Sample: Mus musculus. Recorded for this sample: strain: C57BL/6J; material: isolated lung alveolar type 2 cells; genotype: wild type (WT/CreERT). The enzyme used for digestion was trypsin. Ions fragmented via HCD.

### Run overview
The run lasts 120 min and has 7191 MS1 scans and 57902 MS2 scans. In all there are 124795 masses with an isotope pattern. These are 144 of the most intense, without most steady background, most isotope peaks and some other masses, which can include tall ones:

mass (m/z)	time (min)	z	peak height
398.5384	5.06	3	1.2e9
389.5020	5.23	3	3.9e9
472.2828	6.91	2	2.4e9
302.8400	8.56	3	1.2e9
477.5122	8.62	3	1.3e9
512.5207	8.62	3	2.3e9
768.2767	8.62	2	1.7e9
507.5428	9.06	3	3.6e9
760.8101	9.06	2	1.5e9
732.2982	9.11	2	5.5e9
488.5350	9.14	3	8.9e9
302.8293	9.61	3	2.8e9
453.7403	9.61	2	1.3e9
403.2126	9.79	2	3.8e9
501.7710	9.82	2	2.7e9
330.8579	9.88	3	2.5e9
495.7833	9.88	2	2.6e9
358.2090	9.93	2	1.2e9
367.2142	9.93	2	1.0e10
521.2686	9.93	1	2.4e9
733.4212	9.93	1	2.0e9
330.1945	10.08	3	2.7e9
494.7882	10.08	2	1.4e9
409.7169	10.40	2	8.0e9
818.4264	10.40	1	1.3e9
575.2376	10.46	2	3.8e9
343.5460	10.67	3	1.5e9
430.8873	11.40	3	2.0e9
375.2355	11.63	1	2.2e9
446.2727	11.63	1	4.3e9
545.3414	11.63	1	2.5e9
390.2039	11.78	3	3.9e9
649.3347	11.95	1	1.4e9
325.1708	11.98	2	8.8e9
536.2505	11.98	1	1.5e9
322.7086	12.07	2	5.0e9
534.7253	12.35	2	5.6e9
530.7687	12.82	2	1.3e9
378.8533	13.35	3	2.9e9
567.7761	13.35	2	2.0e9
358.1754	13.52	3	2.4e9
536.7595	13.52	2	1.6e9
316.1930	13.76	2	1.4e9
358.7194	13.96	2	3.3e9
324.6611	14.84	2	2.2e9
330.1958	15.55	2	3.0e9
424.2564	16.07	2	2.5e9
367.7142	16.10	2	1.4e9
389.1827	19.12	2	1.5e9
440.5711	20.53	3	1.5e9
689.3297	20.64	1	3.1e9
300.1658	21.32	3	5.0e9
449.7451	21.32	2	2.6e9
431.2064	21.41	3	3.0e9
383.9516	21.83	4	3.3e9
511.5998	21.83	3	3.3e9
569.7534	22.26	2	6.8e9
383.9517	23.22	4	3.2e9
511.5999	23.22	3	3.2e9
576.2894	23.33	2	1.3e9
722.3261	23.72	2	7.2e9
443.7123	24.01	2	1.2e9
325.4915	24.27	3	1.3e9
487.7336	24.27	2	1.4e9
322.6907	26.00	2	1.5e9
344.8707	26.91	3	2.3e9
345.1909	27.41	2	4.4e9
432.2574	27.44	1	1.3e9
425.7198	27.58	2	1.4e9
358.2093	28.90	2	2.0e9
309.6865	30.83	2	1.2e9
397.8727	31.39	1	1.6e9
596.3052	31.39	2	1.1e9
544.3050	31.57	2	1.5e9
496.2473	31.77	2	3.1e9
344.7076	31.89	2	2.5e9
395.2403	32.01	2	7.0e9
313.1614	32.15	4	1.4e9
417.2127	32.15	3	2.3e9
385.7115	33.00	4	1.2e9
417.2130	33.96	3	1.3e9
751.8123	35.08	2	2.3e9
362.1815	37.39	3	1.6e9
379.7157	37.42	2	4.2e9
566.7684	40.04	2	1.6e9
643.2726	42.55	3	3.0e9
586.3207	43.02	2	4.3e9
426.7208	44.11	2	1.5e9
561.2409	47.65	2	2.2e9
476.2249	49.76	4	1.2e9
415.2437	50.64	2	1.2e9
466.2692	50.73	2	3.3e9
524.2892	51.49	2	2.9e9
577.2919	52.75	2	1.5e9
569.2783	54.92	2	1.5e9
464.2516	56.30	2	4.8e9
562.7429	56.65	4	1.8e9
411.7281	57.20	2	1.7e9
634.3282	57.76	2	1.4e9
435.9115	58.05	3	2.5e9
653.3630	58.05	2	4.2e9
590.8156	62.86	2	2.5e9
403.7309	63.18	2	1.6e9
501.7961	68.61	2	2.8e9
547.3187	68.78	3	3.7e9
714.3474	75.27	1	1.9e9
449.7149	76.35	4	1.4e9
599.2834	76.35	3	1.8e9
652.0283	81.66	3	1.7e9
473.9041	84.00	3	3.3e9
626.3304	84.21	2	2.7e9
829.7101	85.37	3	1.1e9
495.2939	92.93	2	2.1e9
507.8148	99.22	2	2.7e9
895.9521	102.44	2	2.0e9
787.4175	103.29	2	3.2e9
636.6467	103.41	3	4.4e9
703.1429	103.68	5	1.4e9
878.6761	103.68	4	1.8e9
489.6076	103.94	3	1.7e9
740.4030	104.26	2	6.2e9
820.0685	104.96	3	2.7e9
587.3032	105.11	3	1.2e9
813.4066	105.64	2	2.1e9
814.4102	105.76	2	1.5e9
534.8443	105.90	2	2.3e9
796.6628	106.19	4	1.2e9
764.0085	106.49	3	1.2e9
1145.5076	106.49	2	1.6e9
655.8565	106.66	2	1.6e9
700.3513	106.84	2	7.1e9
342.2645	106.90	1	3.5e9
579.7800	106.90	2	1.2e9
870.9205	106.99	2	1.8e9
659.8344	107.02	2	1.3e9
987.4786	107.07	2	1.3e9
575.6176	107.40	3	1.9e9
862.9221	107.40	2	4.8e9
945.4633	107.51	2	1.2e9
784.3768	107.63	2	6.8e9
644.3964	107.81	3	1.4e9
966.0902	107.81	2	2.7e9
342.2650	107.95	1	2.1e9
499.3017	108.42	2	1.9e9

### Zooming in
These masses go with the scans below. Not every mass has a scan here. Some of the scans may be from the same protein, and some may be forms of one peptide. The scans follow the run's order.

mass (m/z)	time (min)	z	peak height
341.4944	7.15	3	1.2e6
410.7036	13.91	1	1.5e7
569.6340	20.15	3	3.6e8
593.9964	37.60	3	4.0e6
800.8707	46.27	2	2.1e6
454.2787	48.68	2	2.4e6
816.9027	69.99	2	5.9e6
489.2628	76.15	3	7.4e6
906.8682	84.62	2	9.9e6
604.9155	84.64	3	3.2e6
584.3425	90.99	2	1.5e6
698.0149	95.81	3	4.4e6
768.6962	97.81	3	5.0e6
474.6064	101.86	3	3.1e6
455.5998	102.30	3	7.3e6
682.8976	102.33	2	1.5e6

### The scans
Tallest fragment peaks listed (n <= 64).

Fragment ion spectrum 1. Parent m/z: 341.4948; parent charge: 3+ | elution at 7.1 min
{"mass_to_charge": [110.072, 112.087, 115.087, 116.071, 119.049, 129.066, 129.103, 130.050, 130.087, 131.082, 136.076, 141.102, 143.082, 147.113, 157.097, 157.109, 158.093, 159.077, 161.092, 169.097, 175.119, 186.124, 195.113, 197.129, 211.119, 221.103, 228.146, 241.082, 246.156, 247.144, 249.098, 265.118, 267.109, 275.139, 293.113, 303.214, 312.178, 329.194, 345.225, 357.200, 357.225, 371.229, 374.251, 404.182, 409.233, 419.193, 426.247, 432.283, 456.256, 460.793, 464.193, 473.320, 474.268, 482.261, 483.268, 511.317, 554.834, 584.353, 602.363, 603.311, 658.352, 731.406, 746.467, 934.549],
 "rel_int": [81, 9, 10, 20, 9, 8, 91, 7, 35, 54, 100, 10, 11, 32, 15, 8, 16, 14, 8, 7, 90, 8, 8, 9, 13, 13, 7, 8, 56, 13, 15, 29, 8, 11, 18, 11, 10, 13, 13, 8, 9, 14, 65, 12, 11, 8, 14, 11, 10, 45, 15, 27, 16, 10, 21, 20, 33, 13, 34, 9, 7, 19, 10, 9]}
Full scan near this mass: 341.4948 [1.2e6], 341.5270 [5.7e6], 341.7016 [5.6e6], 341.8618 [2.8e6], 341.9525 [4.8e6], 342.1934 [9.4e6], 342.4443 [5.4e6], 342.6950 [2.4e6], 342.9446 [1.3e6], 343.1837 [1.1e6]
Peak labels: 175.12: y1; 329.19: y3; 426.25: y4; 483.27: y5; 157.11: y1-H2O; 158.09: y1-NH3; 603.31: y6-NH3; 110.07: imm H; 112.09: imm R-NH3
Suggested sequence: DGTEHGPGPR, probability 90%

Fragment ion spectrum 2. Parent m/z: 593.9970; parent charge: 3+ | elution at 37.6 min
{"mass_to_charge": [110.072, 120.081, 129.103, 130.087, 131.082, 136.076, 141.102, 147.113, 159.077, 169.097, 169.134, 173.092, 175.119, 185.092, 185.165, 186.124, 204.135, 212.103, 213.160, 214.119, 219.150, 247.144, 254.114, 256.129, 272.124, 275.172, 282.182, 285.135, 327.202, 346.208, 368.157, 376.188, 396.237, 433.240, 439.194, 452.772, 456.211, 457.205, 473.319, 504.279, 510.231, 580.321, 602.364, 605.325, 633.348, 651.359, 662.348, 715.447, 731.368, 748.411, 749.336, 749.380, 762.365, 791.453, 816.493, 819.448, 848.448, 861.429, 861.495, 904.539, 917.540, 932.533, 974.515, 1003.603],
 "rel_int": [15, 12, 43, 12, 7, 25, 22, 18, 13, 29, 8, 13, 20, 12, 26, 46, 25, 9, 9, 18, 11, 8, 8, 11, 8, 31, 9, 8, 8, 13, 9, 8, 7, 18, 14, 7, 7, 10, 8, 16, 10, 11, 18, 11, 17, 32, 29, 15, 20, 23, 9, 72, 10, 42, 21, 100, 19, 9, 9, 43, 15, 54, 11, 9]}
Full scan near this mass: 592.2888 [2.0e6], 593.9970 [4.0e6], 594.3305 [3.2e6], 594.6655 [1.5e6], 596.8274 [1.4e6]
Peak labels: 147.11: y1; 204.14: y2; 275.17: y3; 346.21: y4; 433.24: y5; 504.28: y6; 605.33: y7; 662.35: y8; 749.38: y9; 848.45: y10; 169.10: b2; 396.24: b4; 651.36: b7; 748.41: b8; 819.45: b9; 932.53: b10; 129.10: y1-H2O; 130.09: y1-NH3; 186.12: y2-H2O; 731.37: y9-H2O; 633.35: b7-H2O; 141.10: a2; 791.45: a9; 904.54: a10; 131.08: internal AS-CO; 159.08: internal AS; 173.09: internal TA; 185.09: internal SP; 185.17: internal LV-CO; 213.16: internal LV; 256.13: internal PAS; 282.18: internal PAL; 580.32: internal PARPAS
Suggested sequence: APARPASPALVSGTASAAGK, probability 99%

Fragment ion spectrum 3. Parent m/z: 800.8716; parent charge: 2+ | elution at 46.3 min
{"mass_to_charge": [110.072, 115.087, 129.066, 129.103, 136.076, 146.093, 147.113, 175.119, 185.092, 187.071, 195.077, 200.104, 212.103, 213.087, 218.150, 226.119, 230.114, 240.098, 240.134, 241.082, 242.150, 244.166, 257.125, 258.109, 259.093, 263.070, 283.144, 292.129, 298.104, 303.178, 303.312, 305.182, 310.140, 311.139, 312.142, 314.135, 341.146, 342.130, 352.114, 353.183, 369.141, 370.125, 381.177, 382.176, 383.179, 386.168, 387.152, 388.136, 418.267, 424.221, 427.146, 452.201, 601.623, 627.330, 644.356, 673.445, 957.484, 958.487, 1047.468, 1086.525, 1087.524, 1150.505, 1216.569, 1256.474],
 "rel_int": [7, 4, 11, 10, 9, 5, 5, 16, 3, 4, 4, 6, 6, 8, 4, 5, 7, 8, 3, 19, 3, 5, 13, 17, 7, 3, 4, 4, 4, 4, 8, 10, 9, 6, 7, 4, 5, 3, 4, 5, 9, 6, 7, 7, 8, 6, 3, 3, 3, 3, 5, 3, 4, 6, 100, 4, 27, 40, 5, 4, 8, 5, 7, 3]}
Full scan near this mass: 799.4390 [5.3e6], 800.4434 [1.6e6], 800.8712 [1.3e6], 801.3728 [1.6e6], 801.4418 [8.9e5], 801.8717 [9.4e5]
Peak labels: 175.12: y1; 644.36: y5; 957.48: y8; 1086.53: y9; 129.07: b2; 257.13: b3; 386.17: b4; 627.33: y5-NH3; 240.10: b3-NH3; 369.14: b4-NH3; 314.14: internal PTD; 341.15: internal DPQ; 370.13: internal EEE-H2O; 387.15: internal QEE; 388.14: internal EEE
Suggested sequence: GAQEEEPTDPQLMR, probability 90%

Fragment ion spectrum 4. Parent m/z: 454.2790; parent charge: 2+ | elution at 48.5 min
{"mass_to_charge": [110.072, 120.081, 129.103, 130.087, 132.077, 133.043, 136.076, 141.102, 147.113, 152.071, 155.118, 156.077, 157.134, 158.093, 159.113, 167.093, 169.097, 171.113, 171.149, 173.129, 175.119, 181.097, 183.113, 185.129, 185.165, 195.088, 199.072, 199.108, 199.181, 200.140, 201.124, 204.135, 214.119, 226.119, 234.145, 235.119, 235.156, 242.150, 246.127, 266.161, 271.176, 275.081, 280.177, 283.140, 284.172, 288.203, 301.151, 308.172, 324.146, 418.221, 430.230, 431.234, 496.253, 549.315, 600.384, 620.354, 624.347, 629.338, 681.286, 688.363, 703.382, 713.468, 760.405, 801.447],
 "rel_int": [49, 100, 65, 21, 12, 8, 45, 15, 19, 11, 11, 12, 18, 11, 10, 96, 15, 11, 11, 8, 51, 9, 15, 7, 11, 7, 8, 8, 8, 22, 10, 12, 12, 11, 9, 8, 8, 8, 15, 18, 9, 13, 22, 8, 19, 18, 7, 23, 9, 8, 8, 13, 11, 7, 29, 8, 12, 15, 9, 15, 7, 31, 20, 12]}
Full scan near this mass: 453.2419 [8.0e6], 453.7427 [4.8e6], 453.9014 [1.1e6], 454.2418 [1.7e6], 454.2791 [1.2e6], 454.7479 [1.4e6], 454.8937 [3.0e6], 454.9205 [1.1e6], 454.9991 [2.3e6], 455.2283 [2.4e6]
Peak labels: no assignments
Suggested sequence: not identified

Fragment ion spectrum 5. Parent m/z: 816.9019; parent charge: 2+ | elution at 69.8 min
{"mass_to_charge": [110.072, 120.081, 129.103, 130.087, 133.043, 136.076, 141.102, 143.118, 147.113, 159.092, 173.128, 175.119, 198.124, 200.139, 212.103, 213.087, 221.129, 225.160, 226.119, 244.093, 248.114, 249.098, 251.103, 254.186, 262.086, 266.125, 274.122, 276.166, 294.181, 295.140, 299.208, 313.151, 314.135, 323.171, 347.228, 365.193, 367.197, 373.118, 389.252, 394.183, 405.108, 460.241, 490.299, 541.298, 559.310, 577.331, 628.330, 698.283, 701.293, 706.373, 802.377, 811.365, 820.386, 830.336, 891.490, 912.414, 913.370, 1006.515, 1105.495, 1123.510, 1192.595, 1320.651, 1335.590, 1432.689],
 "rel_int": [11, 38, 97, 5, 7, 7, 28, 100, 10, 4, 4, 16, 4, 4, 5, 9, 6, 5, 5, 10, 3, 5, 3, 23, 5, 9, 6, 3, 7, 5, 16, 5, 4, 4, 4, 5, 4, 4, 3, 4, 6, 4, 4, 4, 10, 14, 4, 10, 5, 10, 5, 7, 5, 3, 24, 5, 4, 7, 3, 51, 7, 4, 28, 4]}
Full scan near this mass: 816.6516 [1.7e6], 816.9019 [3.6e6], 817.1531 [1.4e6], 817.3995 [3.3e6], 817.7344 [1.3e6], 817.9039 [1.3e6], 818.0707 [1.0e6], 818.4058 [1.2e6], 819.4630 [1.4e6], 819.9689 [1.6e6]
Peak labels: no assignments
Suggested sequence: none found

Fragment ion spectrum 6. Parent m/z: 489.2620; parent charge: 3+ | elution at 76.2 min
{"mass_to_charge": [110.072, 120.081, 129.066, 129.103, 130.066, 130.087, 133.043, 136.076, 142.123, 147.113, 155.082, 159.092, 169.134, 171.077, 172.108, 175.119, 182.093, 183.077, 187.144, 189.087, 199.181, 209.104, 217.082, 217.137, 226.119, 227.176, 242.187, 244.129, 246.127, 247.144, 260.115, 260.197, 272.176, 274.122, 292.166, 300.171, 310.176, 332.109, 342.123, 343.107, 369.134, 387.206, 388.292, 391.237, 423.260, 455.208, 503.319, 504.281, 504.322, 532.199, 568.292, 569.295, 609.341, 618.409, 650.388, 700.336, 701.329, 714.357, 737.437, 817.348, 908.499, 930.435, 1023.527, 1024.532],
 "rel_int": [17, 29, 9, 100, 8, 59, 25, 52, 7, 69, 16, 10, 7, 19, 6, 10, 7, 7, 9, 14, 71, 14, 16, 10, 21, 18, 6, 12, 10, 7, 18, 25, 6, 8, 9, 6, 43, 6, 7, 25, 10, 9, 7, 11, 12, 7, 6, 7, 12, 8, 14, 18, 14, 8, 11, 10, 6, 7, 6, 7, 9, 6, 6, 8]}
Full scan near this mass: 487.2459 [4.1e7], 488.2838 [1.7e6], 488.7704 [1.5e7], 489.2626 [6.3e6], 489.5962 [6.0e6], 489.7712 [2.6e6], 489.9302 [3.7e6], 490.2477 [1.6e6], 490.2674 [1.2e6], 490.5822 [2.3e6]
Peak labels: 147.11: y1; 310.18: y2; 423.26: y3; 609.34: y4; 737.44: y5; 908.50: y7; 1023.53: y8; 227.18: b2; 129.10: y1-H2O; 130.09: y1-NH3; 292.17: y2-H2O; 199.18: a2; 332.11: internal TDD; 136.08: imm Y; 159.09: imm W; 1024.53: y8 isotope
Suggested sequence: LLTDDGNKWLYK, probability 99%

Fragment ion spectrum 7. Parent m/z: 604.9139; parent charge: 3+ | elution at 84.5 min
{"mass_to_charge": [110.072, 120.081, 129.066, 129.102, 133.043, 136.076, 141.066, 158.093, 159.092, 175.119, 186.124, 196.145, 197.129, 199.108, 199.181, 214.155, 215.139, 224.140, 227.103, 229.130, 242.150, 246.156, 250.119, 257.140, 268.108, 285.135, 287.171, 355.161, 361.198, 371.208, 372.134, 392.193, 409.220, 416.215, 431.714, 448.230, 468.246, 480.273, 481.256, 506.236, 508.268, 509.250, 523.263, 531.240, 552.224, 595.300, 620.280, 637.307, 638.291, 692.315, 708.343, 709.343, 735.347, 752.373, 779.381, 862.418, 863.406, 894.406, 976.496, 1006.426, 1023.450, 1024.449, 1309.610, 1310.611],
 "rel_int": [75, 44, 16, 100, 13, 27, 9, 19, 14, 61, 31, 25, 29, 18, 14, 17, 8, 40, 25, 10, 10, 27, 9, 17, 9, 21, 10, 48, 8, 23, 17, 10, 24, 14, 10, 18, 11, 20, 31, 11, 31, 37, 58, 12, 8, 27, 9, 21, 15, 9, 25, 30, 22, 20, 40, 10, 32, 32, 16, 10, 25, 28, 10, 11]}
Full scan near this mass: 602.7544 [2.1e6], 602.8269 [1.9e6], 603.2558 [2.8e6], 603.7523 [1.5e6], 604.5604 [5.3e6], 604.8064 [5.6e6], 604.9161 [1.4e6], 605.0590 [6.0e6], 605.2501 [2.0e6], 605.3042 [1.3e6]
Peak labels: 175.12: y1; 361.20: y2; 448.23: y3; 595.30: y4; 709.34: y5; 372.13: b3; 158.09: y1-NH3; 692.32: y5-NH3; 552.22: b5-H2O; 133.04: a1; 120.08: imm F; 159.09: imm W
Suggested sequence: C(+57.02)PNPTC(+57.02)ENMNFSWR, probability 90%

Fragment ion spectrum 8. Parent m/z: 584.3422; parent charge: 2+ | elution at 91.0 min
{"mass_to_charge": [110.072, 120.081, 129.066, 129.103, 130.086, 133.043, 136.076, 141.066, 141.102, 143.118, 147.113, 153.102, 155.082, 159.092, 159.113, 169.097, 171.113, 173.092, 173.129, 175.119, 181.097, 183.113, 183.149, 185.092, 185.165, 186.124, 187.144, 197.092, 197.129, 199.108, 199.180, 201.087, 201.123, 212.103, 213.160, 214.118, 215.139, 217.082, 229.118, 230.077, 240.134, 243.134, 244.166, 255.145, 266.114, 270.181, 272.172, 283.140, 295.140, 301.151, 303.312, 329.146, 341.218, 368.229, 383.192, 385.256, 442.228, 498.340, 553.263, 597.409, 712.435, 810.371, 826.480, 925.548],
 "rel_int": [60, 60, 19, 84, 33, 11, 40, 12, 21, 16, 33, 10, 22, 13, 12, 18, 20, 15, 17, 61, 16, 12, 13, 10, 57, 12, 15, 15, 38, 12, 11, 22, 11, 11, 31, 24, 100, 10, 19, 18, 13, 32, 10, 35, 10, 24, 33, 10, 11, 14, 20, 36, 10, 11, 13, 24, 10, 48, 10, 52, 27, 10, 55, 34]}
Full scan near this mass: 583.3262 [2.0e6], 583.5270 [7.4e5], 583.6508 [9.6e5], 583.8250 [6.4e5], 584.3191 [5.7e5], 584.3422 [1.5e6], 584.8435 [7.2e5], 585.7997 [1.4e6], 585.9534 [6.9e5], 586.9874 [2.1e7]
Peak labels: 175.12: y1; 272.17: y2; 385.26: y3; 498.34: y4; 597.41: y5; 712.44: y6; 826.48: y7; 925.55: y8; 243.13: b2; 255.15: y2-NH3; 368.23: y3-NH3; 553.26: b5-H2O; 215.14: a2; 329.15: internal VND; 442.23: internal LVND
Suggested sequence: ELVNDVILPR, probability 99%

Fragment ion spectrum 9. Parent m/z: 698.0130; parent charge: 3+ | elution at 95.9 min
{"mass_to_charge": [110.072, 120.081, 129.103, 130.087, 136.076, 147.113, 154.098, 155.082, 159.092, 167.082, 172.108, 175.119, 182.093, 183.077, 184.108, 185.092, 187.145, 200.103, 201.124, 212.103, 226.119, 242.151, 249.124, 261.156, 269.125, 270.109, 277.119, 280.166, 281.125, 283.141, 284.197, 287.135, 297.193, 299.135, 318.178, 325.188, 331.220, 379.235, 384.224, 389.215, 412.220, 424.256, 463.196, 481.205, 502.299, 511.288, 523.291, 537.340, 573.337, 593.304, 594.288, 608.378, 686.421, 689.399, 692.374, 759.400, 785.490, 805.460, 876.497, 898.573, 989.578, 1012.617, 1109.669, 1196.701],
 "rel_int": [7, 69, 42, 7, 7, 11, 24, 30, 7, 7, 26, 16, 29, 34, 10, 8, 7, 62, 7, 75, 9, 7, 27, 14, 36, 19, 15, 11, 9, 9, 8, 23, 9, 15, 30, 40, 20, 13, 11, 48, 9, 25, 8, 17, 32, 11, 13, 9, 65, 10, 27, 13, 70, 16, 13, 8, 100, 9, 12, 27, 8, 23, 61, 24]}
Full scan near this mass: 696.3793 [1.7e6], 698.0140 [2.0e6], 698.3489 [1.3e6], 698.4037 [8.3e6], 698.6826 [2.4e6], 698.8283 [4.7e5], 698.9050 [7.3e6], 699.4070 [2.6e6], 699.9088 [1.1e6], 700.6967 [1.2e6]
Peak labels: 175.12: y1; 331.22: y2; 523.29: y10^2+; 277.12: b2; 249.12: a2; 120.08: imm F; 159.09: imm W
Suggested sequence: FENGQWVADSVISGGVDRR, probability 60% or none of these, probability 40%
Probably co-isolated: QASPNIVIALAGNK [z=2] - 147.11: y1; 200.10: b2; 261.16: y2; 287.14: b3; 318.18: y3; 389.22: y4; 502.30: y5; 573.34: y6; 686.42: y7; 785.49: y8; 898.57: y9; 1012.62: y10; 1109.67: y11; 1196.70: y12

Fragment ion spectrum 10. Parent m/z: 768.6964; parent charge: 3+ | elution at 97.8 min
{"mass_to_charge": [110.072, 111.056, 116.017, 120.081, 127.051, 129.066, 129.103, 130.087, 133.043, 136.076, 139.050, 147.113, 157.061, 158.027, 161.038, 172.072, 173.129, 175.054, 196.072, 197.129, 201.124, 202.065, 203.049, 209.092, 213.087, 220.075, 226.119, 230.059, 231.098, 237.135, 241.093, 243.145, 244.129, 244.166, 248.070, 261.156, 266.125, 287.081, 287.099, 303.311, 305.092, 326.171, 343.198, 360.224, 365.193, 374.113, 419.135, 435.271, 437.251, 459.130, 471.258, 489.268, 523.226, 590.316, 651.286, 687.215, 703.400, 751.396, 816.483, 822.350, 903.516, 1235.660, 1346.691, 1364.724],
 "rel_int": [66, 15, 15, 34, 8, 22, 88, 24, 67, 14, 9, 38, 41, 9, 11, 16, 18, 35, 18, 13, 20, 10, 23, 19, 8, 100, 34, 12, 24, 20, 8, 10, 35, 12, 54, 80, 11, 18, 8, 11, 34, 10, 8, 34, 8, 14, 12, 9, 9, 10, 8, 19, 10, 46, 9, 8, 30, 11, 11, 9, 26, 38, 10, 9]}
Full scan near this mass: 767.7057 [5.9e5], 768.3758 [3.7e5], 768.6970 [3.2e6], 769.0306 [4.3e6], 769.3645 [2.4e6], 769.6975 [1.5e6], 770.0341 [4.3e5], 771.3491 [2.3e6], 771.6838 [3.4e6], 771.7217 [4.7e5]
Peak labels: 147.11: y1; 261.16: y2; 360.22: y3; 489.27: y4; 590.32: y5; 703.40: y6; 816.48: y7; 903.52: y8; 1235.66: y11; 248.07: b2; 305.09: b3; 419.14: b4; 129.10: y1-H2O; 130.09: y1-NH3; 243.15: y2-H2O; 244.13: y2-NH3; 343.20: y3-NH3; 471.26: y4-H2O; 1346.69: y12-NH3; 230.06: b2-H2O; 287.08: b3-H2O; 459.13: b5-NH3; 687.22: b8-H2O; 133.04: a1; 220.08: a2; 172.07: internal GN; 173.13: internal SL-CO; 201.12: internal SL; 213.09: internal TE-H2O; 231.10: internal TE; 237.14: internal VH; 266.13: internal HQ; 287.10: internal GGGD; 365.19: internal VHQ; 110.07: imm H; 120.08: imm F
Suggested sequence: C(+57.02)SGNGGGDVHQGFQSLLTEVNK, probability 99%

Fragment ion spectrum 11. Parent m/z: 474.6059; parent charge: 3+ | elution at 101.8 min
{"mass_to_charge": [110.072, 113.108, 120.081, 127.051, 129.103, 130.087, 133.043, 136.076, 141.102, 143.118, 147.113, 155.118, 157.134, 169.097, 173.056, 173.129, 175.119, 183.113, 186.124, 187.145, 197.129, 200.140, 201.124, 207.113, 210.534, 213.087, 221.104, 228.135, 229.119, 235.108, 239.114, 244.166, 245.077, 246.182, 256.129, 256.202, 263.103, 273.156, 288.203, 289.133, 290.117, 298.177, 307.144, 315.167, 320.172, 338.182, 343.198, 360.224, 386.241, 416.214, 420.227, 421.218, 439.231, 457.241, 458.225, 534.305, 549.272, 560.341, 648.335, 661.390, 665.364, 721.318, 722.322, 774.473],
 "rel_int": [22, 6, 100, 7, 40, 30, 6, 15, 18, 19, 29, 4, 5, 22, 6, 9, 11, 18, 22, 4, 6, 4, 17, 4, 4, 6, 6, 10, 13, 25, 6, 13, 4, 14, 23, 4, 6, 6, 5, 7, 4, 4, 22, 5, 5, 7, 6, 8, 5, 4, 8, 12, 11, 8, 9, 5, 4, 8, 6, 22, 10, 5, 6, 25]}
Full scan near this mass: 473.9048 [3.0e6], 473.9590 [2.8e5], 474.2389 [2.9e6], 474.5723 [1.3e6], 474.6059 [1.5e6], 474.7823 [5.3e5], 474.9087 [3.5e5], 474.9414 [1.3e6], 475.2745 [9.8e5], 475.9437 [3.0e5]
Peak labels: 147.11: y1; 246.18: y2; 360.22: y3; 560.34: y5; 661.39: y6; 774.47: y7; 229.12: b2; 648.34: b5; 129.10: y1-H2O; 130.09: y1-NH3; 343.20: y3-NH3; 201.12: a2; 315.17: internal SLN; 386.24: internal SK(+57.02)L; 416.21: internal TSLN; 420.23: internal FSK(+57.02); 120.08: imm F
Suggested sequence: IDFSK(+57.02)LTSLNVK, probability 65% or (+57.02)-IDFSKLTSLNVK, probability 5% or none of these, probability 30%
Same sequence; the site is what is uncertain.

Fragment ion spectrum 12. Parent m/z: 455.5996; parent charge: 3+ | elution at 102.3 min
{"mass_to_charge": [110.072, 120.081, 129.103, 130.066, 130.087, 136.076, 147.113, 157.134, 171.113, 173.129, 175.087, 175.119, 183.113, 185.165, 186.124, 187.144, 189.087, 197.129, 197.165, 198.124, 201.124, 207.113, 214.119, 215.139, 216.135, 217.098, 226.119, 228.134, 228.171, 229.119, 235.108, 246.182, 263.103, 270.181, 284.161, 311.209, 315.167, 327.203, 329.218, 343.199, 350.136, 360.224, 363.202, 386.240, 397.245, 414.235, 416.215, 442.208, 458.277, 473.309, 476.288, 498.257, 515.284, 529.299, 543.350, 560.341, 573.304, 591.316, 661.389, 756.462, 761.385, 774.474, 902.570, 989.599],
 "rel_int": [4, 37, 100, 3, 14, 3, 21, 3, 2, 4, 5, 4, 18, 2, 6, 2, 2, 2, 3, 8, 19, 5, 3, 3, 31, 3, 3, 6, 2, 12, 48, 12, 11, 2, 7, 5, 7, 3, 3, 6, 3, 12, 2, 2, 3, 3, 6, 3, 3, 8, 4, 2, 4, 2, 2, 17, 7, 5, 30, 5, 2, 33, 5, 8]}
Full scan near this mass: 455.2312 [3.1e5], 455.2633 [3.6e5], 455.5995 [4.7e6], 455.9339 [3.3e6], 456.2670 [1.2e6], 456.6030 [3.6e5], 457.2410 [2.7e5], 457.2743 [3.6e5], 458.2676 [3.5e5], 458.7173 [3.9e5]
Peak labels: 147.11: y1; 246.18: y2; 360.22: y3; 473.31: y4; 560.34: y5; 661.39: y6; 774.47: y7; 902.57: y8; 989.60: y9; 229.12: b2; 591.32: b5; 129.10: y1-H2O; 130.09: y1-NH3; 228.17: y2-H2O; 343.20: y3-NH3; 756.46: y7-H2O; 573.30: b5-H2O; 201.12: a2; 186.12: internal NV-CO; 187.14: internal LT-CO; 189.09: internal TS; 197.13: internal LT-H2O; 198.12: internal SK-H2O; 207.11: internal FS-CO; 214.12: internal NV; 215.14: internal LT; 216.14: internal SK; 217.10: internal FS-H2O; 228.13: internal LN; 235.11: internal FS; 263.10: internal DF; 311.21: internal SKL-H2O; 315.17: internal SLN; 327.20: internal LNV; 329.22: internal SKL; 350.14: internal DFS; 363.20: internal FSK; 414.24: internal SLNV; 416.22: internal TSLN; 476.29: internal FSKL; 120.08: imm F
Suggested sequence: IDFSKLTSLNVK, probability 99%

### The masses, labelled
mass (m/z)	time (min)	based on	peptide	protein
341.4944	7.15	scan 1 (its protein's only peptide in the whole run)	DGTEHGPGPR	Mepce (rests on one peptide)
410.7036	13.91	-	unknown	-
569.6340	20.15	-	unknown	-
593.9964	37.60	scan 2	APARPASPALVSGTASAAGK	Sarg
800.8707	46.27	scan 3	GAQEEEPTDPQLMR	Pbx1
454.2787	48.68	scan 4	unknown	-
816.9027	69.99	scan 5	unknown	-
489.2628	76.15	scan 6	LLTDDGNKWLYK	Psmd2
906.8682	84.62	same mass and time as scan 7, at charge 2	C(+57.02)PNPTC(+57.02)ENMNFSWR	Fus
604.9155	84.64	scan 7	C(+57.02)PNPTC(+57.02)ENMNFSWR	Fus
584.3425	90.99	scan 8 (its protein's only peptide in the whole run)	ELVNDVILPR	Nbeal1 (rests on one peptide)
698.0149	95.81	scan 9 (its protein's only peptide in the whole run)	FENGQWVADSVISGGVDRR (uncertain)	Cby1, if the peptide is right (rests on one peptide)
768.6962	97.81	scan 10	C(+57.02)SGNGGGDVHQGFQSLLTEVNK	Serpinb6
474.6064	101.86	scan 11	IDFSK(+57.02)LTSLNVK (uncertain)	Ptbp1 (or a close relative), if the peptide is right
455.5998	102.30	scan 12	IDFSKLTSLNVK	Ptbp1 (or a close relative)
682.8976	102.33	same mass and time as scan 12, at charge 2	IDFSKLTSLNVK	Ptbp1 (or a close relative)